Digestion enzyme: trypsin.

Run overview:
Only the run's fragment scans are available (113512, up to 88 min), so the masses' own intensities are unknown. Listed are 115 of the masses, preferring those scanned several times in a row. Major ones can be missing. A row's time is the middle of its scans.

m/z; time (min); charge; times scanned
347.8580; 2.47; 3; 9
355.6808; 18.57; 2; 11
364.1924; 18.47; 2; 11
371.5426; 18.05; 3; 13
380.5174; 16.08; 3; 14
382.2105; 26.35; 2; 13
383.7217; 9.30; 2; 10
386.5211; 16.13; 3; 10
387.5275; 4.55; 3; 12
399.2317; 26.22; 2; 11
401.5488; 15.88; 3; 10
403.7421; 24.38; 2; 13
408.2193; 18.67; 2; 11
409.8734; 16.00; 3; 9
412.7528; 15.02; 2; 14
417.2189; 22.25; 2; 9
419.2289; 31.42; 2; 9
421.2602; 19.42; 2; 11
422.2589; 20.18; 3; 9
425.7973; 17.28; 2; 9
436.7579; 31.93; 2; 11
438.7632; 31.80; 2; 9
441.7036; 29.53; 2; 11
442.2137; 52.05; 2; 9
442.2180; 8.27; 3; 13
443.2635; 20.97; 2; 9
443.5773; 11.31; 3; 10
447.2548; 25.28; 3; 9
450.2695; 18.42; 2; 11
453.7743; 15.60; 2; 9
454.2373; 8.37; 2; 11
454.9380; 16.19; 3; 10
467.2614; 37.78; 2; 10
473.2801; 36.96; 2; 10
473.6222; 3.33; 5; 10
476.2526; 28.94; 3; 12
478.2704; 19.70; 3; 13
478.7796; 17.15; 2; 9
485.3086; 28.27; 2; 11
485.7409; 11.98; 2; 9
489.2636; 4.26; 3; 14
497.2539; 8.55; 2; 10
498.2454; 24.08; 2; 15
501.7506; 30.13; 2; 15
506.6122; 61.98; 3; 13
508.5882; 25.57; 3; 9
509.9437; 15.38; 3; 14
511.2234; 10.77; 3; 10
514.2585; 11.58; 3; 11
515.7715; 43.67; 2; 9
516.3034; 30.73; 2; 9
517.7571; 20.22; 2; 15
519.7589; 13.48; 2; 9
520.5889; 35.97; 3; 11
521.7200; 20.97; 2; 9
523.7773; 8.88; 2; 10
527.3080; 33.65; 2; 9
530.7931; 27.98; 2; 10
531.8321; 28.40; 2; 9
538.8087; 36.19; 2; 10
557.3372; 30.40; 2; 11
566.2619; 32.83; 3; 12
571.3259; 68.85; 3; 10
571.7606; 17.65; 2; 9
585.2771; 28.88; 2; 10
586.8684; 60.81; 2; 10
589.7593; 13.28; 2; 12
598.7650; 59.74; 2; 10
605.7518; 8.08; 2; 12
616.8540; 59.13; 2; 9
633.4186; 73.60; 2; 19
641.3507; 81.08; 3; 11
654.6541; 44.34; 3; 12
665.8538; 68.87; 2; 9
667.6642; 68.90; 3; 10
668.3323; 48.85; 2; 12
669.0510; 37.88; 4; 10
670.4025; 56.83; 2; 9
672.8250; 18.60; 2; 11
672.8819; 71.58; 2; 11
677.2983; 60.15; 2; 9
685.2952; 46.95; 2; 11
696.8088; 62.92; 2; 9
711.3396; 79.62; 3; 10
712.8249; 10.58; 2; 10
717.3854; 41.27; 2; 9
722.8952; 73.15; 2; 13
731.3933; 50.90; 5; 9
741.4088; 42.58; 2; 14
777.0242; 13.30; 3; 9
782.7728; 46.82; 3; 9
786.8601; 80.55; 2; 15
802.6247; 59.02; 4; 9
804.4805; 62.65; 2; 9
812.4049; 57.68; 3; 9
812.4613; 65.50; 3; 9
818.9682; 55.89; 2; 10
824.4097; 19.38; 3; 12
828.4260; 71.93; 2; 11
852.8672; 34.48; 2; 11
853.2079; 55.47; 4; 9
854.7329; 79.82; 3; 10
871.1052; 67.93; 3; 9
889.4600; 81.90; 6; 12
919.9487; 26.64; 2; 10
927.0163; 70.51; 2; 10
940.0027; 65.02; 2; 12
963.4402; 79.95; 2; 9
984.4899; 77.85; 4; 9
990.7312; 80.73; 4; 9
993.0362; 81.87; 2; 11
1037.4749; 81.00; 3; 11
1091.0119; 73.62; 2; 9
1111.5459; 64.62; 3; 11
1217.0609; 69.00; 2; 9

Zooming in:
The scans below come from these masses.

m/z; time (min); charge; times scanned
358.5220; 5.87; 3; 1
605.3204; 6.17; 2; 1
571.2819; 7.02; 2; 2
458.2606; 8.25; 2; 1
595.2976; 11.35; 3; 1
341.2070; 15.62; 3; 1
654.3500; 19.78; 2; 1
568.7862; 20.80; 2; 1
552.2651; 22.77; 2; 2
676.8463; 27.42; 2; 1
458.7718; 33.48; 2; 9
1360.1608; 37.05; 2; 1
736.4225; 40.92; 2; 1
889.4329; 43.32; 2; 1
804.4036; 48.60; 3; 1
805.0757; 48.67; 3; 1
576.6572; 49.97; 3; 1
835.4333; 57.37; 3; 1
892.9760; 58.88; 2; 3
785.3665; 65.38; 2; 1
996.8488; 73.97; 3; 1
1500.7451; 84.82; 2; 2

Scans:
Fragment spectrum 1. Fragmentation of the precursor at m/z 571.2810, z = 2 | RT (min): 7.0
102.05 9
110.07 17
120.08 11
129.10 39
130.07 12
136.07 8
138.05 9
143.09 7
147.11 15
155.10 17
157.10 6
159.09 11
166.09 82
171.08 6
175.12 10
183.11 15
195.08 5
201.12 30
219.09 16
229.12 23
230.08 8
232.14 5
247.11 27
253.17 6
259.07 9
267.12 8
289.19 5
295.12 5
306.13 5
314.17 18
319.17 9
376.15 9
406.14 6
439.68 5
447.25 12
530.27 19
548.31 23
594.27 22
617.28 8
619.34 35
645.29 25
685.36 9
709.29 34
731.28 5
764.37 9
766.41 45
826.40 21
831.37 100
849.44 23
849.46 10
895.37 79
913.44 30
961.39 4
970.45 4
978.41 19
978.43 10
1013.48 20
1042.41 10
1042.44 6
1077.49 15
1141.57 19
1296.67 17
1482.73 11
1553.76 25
ID: VEM[Oxidation]FATSAAAK (very high)
Labelled peaks: y8 at 766.41, y7 at 619.34, a2 at 201.12, y9 at 913.44, y6 at 548.31, y9-CH4SO at 849.44, b2 at 229.12, b5 at 594.27, y5 at 447.25, immonium F at 120.08, b3 at 376.15, immonium E at 102.05, y3 at 289.19

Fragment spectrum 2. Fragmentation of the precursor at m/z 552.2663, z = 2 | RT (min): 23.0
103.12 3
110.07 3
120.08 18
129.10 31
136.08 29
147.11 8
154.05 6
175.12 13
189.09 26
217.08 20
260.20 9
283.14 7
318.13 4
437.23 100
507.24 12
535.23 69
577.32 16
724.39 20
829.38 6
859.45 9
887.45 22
ID: SEYFTTDLK (very high)
Labelled peaks: y1-H2O at 129.10, immonium Y at 136.08, a2 at 189.09, y7 at 887.45, b2 at 217.08, y6 at 724.39, immonium F at 120.08, y5 at 577.32, y2 at 260.20, y1 at 147.11, int TTD at 318.13

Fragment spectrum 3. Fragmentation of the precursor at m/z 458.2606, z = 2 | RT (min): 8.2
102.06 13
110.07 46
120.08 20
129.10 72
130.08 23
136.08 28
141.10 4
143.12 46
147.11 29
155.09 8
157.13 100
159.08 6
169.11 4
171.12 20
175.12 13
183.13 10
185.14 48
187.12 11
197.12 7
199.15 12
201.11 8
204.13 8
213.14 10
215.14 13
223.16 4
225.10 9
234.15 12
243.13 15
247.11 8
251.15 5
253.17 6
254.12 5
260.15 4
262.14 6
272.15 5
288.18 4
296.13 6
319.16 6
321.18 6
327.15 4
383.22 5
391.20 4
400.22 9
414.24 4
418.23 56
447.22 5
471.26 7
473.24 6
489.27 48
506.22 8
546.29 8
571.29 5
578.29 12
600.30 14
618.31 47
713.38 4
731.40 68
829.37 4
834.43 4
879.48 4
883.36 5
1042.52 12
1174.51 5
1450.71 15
ID: AIIEAPSSK (very high)
Labelled peaks: a2 at 157.13, y7 at 731.40, y4 at 418.23, y5 at 489.27, y6 at 618.31, y6-H2O at 600.30, immonium E at 102.06, y2 at 234.15, y4-H2O at 400.22, y5-H2O at 471.26, y3 at 321.18, y7-H2O at 713.38

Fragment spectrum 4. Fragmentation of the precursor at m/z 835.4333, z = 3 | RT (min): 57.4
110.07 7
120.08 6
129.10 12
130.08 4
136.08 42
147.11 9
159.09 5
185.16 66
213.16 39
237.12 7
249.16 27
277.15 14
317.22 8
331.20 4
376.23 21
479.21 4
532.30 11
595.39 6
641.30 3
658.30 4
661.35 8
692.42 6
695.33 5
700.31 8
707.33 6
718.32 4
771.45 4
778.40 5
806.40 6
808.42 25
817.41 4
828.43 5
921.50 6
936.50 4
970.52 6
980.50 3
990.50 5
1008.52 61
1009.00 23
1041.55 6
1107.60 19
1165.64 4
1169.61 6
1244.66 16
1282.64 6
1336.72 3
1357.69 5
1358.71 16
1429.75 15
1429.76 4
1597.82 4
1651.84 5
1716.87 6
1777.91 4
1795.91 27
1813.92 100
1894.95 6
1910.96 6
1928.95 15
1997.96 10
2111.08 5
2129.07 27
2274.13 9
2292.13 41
ID: VIYLSDPTWANHVSIFESQGLK (very high)
Labelled peaks: y16 at 1813.92, immonium Y at 136.08, y20 at 2292.13, b2 at 213.16, int IY-CO at 249.16, y16-H2O at 1795.91, y19 at 2129.07, y7 at 808.42, b3 at 376.23, y10 at 1107.60, y11 at 1244.66, y12 at 1358.71, y17 at 1928.95, y13 at 1429.75, int IY at 277.15, y1-H2O at 129.10, y18-H2O at 1997.96, y20-H2O at 2274.13, y1 at 147.11, y3 at 317.22, y6 at 661.35, immonium H at 110.07, int PTWANH at 707.33, y8 at 921.50, y15 at 1716.87, immonium F at 120.08, int YLSD at 479.21, y14-H2O at 1597.82

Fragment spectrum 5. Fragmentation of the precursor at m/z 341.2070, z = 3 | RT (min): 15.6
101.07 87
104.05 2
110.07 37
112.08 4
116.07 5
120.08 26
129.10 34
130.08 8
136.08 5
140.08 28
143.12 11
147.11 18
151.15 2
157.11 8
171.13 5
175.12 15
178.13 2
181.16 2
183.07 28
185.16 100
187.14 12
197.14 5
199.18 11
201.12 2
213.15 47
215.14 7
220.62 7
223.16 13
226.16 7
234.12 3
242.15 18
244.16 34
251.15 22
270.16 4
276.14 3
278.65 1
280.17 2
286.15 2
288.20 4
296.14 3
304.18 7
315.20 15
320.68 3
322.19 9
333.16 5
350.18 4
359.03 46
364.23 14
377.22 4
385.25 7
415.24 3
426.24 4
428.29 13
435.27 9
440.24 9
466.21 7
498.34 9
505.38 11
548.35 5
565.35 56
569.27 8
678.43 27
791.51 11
ID: ETLLHIAPK (very high)
Labelled peaks: y5 at 565.35, immonium H at 110.07, y1-H2O at 129.10, y2 at 244.16, y6 at 678.43, y1 at 147.11, y3 at 315.20, int LLH at 364.23, y4 at 428.29, y7 at 791.51, int LHIA at 435.27, int HIA at 322.19, y2-H2O at 226.16

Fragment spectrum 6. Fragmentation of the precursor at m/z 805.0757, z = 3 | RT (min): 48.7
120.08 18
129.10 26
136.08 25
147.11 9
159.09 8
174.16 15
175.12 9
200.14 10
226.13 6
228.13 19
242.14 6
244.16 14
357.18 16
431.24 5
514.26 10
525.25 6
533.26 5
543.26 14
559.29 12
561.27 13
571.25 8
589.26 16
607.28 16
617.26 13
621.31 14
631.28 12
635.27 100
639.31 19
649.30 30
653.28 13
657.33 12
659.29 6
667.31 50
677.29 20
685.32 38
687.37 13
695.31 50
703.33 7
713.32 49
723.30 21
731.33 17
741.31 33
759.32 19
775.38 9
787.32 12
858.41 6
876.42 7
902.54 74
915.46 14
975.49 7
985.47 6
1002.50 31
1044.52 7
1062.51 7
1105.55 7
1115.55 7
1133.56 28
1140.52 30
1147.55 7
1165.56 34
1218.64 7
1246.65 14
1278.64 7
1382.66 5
ID: LREN[Deamidated]NFTVSAIYSDLQQQQR isolated at M+2 (high); else LRENN[Deamidated]FTVSAIYSDLQQQQR isolated at M+2 (very low)
Labelled peaks for the first candidate: y9 at 1165.56, y8 at 1002.50, b10 at 1133.56, immonium Y at 136.08, immonium F at 120.08, int DLQ at 357.18, b11 at 1246.65, y7 at 915.46, y5 at 687.37, y4 at 559.29, b4 at 514.26, b6 at 775.38, y1 at 175.12, y9-H2O at 1147.55, b8 at 975.49, b9-H2O at 1044.52, b9 at 1062.51, b7 at 876.42, y10 at 1278.64, b10-H2O at 1115.55, b7-H2O at 858.41, y8-NH3 at 985.47, y3 at 431.24

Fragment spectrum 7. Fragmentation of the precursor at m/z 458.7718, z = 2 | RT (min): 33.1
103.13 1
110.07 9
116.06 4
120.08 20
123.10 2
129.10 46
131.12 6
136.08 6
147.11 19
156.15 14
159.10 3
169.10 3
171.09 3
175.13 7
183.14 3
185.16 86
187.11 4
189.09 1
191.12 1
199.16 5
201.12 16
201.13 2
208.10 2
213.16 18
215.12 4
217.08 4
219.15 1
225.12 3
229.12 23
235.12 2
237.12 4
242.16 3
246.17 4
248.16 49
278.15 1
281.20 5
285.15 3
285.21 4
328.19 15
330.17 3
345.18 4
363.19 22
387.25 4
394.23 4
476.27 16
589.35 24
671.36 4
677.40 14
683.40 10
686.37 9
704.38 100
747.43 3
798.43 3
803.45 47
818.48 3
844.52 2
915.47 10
ID: IDVLLSEK (high)
Labelled peaks: y7 at 803.45, y1-H2O at 129.10, y5 at 589.35, b2 at 229.12, y3 at 363.19, y1 at 147.11, a2 at 201.12, y4 at 476.27, b3 at 328.19, y3-H2O at 345.18, int LSE at 330.17

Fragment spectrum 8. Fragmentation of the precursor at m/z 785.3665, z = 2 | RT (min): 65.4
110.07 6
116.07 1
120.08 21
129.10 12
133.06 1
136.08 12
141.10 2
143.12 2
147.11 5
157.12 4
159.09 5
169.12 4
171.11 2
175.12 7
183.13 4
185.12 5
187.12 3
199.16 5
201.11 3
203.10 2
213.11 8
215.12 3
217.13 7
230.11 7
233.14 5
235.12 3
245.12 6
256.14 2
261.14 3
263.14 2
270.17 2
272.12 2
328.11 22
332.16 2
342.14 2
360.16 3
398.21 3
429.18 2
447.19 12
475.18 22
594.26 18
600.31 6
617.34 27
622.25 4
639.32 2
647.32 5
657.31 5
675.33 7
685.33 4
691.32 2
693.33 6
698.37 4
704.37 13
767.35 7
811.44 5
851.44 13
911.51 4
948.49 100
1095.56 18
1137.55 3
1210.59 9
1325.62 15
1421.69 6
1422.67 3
ID: FPDDFPFSPPTFR (high)
Labelled peaks: y8 at 948.49, y5 at 617.34, b4 at 475.18, int PDD at 328.11, immonium F at 120.08, y9 at 1095.56, a5 at 594.26, y11 at 1325.62, y6 at 704.37, y7 at 851.44, a4 at 447.19, y10 at 1210.59, a2 at 217.13, y1 at 175.12, b5 at 622.25, y12 at 1422.67, b3 at 360.16, b3-H2O at 342.14, a3 at 332.16

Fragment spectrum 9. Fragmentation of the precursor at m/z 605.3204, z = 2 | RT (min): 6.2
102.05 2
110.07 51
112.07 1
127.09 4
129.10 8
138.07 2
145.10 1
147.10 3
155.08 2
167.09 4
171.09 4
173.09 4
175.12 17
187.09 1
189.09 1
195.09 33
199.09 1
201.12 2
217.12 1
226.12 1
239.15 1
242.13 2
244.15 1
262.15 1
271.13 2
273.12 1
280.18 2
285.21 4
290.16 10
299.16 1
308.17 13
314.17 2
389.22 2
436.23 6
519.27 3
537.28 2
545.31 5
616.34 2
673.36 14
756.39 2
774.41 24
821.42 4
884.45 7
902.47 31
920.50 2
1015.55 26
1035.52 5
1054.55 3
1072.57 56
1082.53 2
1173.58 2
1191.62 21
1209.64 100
ID: HGIQTGAGVVDR (very high)
Labelled peaks: p at 1209.64, y11 at 1072.57, immonium H at 110.07, b2 at 195.09, y9 at 902.47, y10 at 1015.55, y8 at 774.41, y1 at 175.12, y7 at 673.36, b3 at 308.17, b3-H2O at 290.16, y9-H2O at 884.45, b4 at 436.23, b11 at 1035.52, y5 at 545.31, a2 at 167.09, b9 at 821.42, y11-H2O at 1054.55, b5-H2O at 519.27, b5 at 537.28, y6 at 616.34, y3 at 389.22, int VVD at 314.17, b10 at 920.50, y8-H2O at 756.39, a3 at 280.18, y2-NH3 at 273.12

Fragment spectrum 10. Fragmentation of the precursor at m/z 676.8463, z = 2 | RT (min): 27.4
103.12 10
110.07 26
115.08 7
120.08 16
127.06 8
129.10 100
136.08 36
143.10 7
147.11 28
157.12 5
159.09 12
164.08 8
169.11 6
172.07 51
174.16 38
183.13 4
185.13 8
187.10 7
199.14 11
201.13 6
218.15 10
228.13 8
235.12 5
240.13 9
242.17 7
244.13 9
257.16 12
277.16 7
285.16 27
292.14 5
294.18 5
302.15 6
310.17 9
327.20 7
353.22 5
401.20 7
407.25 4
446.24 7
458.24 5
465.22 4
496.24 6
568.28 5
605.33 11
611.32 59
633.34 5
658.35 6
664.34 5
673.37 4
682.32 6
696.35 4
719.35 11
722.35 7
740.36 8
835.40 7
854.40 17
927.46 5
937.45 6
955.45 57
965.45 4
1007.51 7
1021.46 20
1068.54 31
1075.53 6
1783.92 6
ID: GNIITNEPGFYK (very high)
Labelled peaks: y1-H2O at 129.10, y5 at 611.32, y8 at 955.45, b2 at 172.07, immonium Y at 136.08, y9 at 1068.54, b3 at 285.16, y7 at 854.40, immonium F at 120.08, a3 at 257.16, y6 at 740.36, y6-H2O at 722.35, int PGF at 302.15, y8-H2O at 937.45

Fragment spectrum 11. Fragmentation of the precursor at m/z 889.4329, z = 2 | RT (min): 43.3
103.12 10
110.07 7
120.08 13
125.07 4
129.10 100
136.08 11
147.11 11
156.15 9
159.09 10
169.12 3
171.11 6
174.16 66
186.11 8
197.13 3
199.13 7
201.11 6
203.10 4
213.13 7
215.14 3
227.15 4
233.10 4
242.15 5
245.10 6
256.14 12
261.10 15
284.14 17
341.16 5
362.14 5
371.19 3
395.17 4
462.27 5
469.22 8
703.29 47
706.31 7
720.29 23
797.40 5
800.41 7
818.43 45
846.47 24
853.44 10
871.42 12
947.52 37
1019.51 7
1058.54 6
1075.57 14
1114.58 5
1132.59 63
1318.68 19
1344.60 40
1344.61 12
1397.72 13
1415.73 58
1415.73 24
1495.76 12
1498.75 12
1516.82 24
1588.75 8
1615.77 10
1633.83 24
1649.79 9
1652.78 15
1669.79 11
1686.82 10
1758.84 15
ID: METPWGQTSSPITVSR isolated at M+1 (high)
Labelled peaks: y11 at 1132.59, y13 at 1415.73, y9 at 947.52, y8 at 846.47, y12 at 1318.68, y10 at 1075.57, y13-H2O at 1397.72, y14-H2O at 1498.75, immonium W at 159.09, int PWGQ at 469.22, y10-NH3 at 1058.54, y11-H2O at 1114.58, y4 at 462.27, int PWG at 341.16, b3 at 362.14, a2 at 233.10

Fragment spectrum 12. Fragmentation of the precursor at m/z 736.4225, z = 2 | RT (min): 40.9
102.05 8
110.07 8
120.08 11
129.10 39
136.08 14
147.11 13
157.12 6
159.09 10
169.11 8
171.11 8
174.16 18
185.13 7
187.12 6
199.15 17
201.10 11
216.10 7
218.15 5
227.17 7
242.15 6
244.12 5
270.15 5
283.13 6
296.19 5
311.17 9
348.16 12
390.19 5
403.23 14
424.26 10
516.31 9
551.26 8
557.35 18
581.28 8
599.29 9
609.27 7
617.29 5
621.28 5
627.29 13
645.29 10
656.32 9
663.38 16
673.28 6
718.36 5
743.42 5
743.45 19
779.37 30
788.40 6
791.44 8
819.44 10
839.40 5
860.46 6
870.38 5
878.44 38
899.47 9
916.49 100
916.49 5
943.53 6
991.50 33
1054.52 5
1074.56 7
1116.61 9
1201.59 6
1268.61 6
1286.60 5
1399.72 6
ID: LLQSLPPTFNVNK isolated at M+1 (moderate)
Labelled peaks: y8 at 916.49, immonium F at 120.08, y7 at 819.44, b4-H2O at 424.26, y8-NH3 at 899.47, y10 at 1116.61

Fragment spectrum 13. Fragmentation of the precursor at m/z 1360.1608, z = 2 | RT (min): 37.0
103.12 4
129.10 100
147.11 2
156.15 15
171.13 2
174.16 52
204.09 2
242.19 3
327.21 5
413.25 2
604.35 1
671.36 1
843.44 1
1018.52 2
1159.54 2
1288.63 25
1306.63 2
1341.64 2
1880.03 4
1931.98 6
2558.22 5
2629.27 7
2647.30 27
ID: no confident match

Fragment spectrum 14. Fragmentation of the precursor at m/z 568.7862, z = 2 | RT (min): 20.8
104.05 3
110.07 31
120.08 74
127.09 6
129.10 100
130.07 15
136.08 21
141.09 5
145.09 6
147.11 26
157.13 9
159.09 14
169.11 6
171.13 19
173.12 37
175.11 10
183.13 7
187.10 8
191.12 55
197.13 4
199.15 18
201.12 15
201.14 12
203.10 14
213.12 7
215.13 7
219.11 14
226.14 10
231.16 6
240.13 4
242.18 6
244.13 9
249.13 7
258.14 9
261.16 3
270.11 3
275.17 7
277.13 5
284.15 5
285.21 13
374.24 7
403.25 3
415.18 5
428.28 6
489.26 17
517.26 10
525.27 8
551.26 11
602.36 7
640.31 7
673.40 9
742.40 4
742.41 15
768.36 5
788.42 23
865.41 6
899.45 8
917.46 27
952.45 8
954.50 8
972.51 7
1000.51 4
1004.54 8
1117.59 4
ID: AFEDAIDVQK isolated at M+1 (very high)
Labelled peaks: y1-H2O at 129.10, immonium F at 120.08, a2 at 191.12, y8 at 917.46, y7 at 788.42, y4 at 489.26, b2 at 219.11, y2-NH3 at 258.14, y6 at 673.40, y8-H2O at 899.45, y5 at 602.36, y3 at 374.24, y2 at 275.17, int DAID at 415.18

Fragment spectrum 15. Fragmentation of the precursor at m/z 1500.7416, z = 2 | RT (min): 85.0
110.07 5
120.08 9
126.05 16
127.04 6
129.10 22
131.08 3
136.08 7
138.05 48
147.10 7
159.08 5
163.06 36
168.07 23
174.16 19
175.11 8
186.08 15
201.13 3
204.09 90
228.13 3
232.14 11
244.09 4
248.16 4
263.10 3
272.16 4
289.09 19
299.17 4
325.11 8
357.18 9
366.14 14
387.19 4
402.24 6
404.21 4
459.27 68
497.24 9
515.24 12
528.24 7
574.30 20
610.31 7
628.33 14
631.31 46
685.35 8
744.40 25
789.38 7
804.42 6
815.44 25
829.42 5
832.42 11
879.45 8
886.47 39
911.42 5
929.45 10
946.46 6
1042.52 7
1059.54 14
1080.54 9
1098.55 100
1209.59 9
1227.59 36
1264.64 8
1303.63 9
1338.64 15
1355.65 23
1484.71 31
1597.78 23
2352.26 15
ID: SAIDQLGFNLEDVLEQEPDAALGN[Deamidated]GGLGR isolated at M+1 (high)
Labelled peaks: y12 at 1098.55, y5 at 459.27, y7 at 631.31, y10 at 886.47, y13 at 1227.59, y15 at 1484.71, y8 at 744.40, y9 at 815.44, y14 at 1355.65, y16 at 1597.78, y6 at 574.30, y14-NH3 at 1338.64, b10 at 1059.54, b6 at 628.33, b5 at 515.24, b8 at 832.42, y2 at 232.14, b9-NH3 at 929.45, int IDQ at 357.18, y13-H2O at 1209.59, immonium F at 120.08, b12 at 1303.63, y12-H2O at 1080.54, b5-H2O at 497.24, b7 at 685.35, b10-NH3 at 1042.52, b6-H2O at 610.31, y4 at 402.24, b9 at 946.46, b4 at 387.19, int DQ at 244.09, int QLG at 299.17, b3 at 272.16, a2 at 131.08, int NL at 228.13

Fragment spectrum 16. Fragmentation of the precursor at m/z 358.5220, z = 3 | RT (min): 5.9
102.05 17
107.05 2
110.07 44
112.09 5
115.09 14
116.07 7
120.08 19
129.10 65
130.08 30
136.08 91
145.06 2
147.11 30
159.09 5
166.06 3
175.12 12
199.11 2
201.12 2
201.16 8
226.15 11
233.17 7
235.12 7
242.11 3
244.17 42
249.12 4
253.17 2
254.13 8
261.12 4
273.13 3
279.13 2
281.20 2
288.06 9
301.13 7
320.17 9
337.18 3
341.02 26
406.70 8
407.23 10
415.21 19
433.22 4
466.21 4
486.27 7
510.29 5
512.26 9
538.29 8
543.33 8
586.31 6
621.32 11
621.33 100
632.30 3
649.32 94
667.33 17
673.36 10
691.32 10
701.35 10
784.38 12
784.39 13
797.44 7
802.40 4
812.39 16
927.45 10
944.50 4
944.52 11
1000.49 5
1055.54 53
ID: EFRPHYPK (very high)
Labelled peaks: b5-H2O at 649.32, immonium Y at 136.08, immonium H at 110.07, y2 at 244.17, y1 at 147.11, immonium F at 120.08, b3-H2O at 415.21, b5 at 667.33, a1 at 102.05, b6-H2O at 812.39, y7 at 944.52, y3 at 407.23, b7 at 927.45, b4-H2O at 512.26, int FRPH at 538.29, b6-H2O²⁺ at 406.70, int HY at 301.13, int PH at 235.12, y6 at 797.44, immonium R-NH3 at 112.09, a2 at 249.12, b3 at 433.22, int YP at 261.12

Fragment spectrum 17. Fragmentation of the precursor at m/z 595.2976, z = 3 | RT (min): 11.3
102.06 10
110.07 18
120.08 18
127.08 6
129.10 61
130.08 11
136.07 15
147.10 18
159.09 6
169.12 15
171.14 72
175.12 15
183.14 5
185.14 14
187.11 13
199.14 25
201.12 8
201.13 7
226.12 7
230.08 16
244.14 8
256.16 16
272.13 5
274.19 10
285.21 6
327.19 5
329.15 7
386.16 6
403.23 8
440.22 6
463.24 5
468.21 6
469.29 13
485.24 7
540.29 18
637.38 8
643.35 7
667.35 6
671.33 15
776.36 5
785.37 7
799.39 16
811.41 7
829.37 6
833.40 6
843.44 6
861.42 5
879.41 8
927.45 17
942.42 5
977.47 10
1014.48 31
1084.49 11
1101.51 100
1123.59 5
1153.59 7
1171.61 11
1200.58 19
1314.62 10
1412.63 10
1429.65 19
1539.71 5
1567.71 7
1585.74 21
ID: VVGVDNVSSQQMHEVR (very high)
Labelled peaks: y9 at 1101.51, y8 at 1014.48, y14 at 1585.74, y10 at 1200.58, y12 at 1429.65, immonium H at 110.07, y4 at 540.29, y7 at 927.45, y6 at 799.39, y5 at 671.33, y1 at 175.12, y9-NH3 at 1084.49, y11 at 1314.62, y2 at 274.19, immonium E at 102.06, y12-NH3 at 1412.63, y3 at 403.23, int GVDN at 386.16

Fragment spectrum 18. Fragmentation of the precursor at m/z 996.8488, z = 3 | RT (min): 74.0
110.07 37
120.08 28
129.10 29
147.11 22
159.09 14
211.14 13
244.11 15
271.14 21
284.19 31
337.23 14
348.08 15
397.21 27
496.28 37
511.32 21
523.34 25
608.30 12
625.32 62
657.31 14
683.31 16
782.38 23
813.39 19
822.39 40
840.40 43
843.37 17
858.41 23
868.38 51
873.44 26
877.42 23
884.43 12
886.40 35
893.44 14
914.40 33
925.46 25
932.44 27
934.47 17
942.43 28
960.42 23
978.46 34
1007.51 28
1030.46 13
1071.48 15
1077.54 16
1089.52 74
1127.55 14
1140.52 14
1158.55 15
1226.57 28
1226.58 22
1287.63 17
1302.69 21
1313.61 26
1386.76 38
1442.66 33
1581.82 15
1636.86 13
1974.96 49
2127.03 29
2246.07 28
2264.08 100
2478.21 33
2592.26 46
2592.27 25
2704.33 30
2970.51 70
ID: VAILNTIHDEITLIESHTDDGINEAVR (high)
Labelled peaks: y20 at 2264.08, y10 at 1089.52, y23 at 2592.26, immonium H at 110.07, y13 at 1442.66, y22 at 2478.21, y19 at 2127.03, y20-H2O at 2246.07, y12 at 1313.61, y8 at 873.44, y11 at 1226.58, b5 at 511.32, b12-H2O at 1302.69, y23-H2O²⁺ at 1287.63, y12²⁺ at 657.31

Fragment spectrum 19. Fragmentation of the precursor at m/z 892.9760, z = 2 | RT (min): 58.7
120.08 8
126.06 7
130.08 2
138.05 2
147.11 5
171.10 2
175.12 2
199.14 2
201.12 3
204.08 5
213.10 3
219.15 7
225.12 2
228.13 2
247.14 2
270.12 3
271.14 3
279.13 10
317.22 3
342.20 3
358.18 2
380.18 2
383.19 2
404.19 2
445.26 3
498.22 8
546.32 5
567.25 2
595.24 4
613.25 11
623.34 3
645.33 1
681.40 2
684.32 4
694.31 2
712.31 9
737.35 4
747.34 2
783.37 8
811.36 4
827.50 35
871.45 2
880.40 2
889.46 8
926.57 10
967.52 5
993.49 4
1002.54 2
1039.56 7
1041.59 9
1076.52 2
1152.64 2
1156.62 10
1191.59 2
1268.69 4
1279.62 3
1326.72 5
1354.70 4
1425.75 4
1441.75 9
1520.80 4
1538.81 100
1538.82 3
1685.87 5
ID: VFPN[Deamidated]GLDDVPALTQGIK (very high)
Labelled peaks: y15 at 1538.81, y8 at 827.50, int PN[Deamidated]GLDD at 613.25, y9 at 926.57, y11 at 1156.62, y10 at 1041.59, y14 at 1441.75, int PN[Deamidated]GLD at 498.22, immonium F at 120.08, a2 at 219.15, y1 at 147.11, y13 at 1326.72, y16 at 1685.87, y15-H2O at 1520.80, y3 at 317.22, y1-NH3 at 130.08, int PN[Deamidated]GL at 383.19

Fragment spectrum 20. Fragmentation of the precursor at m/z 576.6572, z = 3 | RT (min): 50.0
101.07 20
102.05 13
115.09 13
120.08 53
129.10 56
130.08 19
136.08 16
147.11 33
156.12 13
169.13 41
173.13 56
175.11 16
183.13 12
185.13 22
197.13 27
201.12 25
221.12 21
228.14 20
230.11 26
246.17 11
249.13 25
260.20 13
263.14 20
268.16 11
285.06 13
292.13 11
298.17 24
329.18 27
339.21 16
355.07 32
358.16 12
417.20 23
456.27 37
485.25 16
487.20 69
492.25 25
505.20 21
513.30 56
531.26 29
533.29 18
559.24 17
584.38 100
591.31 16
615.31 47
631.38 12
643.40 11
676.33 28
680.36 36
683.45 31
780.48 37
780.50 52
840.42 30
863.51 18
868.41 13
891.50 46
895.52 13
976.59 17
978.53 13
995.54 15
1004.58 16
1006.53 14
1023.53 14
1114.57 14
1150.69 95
ID: TVQYVLEDPVAGPLVK (very high)
Labelled peaks: y6 at 584.38, a2 at 173.13, y1-H2O at 129.10, y8 at 780.50, y1 at 147.11, y7 at 683.45, b3 at 329.18, b4 at 492.25, b2 at 201.12, immonium Q at 101.07, immonium Y at 136.08, b5 at 591.31, y9 at 895.52

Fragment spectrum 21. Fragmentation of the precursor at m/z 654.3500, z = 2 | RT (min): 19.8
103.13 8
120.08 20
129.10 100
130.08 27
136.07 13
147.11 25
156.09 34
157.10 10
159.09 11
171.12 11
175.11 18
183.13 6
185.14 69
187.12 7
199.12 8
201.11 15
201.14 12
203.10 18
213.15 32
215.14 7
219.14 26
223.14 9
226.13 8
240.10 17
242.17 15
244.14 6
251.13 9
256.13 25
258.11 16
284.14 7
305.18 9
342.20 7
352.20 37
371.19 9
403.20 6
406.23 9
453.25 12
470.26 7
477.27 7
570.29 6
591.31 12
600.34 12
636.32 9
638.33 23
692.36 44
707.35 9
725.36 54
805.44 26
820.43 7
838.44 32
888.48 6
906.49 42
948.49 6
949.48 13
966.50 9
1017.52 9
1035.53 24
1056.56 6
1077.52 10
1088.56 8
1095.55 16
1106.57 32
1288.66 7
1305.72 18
ID: VLEQLSGQTPVH (very high)
Labelled peaks: y7 at 725.36, y3 at 352.20, y8 at 838.44, b10-H2O at 1035.53, y6 at 638.33, y10 at 1095.55, y9-NH3 at 949.48, y4 at 453.25, y10-H2O at 1077.52, int LEQ at 371.19, y7-H2O at 707.35, y9 at 966.50, b3 at 342.20, b4 at 470.26, y8-H2O at 820.43, y9-H2O at 948.49

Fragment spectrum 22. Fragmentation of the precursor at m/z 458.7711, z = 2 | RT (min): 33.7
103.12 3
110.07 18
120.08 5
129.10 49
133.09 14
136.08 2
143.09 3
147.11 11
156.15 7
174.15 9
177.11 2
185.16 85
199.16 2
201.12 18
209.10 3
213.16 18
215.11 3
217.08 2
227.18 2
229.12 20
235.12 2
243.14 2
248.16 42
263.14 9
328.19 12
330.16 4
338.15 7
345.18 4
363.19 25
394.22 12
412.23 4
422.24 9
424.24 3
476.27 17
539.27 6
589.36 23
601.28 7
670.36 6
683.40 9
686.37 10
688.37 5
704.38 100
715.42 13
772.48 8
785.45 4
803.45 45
Same precursor as scan 7. Shared peaks include that scan's b2, b3, y1, y3, y4, y5 and y7.
ID: IDVLLSEK (high)
Labelled peaks: y1-H2O at 129.10, y7 at 803.45, y3 at 363.19, y5 at 589.36, b2 at 229.12, a2 at 201.12, y4 at 476.27, b3 at 328.19, y1 at 147.11, y3-H2O at 345.18, y7-H2O at 785.45, int LSE at 330.16

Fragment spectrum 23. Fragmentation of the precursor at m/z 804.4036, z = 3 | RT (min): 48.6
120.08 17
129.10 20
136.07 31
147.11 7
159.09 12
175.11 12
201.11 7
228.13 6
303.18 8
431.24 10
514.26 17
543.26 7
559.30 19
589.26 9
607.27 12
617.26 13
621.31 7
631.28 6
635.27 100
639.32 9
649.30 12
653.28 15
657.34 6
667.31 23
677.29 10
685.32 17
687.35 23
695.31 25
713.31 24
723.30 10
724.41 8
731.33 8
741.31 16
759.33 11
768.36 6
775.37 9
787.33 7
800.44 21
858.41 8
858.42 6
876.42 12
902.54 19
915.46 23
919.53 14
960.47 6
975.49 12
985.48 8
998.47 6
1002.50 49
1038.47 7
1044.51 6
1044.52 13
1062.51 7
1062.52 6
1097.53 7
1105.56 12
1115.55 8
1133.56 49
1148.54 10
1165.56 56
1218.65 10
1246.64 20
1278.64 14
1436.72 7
ID: LREN[Deamidated]NFTVSAIYSDLQQQQR (high); else LRENN[Deamidated]FTVSAIYSDLQQQQR (very low)
Labelled peaks for the first candidate: y9 at 1165.56, y8 at 1002.50, b10 at 1133.56, immonium Y at 136.07, y5 at 687.35, y7 at 915.46, y6 at 800.44, b11 at 1246.64, y4 at 559.30, immonium F at 120.08, b4 at 514.26, y10 at 1278.64, b8 at 975.49, b7 at 876.42, y9-NH3 at 1148.54, y3 at 431.24, a11 at 1218.65, b6 at 775.37, b10-H2O at 1115.55, y2 at 303.18, b7-H2O at 858.41, y8-NH3 at 985.48, y18-H2O²⁺ at 1062.51, y12 at 1436.72, b9 at 1062.52, y17-NH3²⁺ at 998.47, b9-H2O at 1044.51

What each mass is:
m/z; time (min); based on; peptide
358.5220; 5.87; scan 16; EFRPHYPK
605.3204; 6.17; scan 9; HGIQTGAGVVDR
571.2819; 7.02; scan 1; VEM[Oxidation]FATSAAAK
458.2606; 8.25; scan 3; AIIEAPSSK
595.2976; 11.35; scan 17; VVGVDNVSSQQMHEVR
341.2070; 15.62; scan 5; ETLLHIAPK
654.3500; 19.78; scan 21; VLEQLSGQTPVH
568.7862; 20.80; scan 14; AFEDAIDVQK isolated at M+1
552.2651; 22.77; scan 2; SEYFTTDLK
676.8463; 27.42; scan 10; GNIITNEPGFYK
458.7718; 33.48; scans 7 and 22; IDVLLSEK
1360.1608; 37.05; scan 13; unlabelled
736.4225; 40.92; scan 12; LLQSLPPTFNVNK isolated at M+1 (uncertain)
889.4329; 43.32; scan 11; METPWGQTSSPITVSR isolated at M+1
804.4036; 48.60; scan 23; LREN[Deamidated]NFTVSAIYSDLQQQQR (site uncertain)
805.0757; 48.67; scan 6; LREN[Deamidated]NFTVSAIYSDLQQQQR isolated at M+2
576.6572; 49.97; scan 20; TVQYVLEDPVAGPLVK
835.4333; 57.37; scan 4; VIYLSDPTWANHVSIFESQGLK
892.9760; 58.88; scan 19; VFPN[Deamidated]GLDDVPALTQGIK
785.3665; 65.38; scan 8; FPDDFPFSPPTFR
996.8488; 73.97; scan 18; VAILNTIHDEITLIESHTDDGINEAVR
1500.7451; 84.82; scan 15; SAIDQLGFNLEDVLEQEPDAALGN[Deamidated]GGLGR isolated at M+1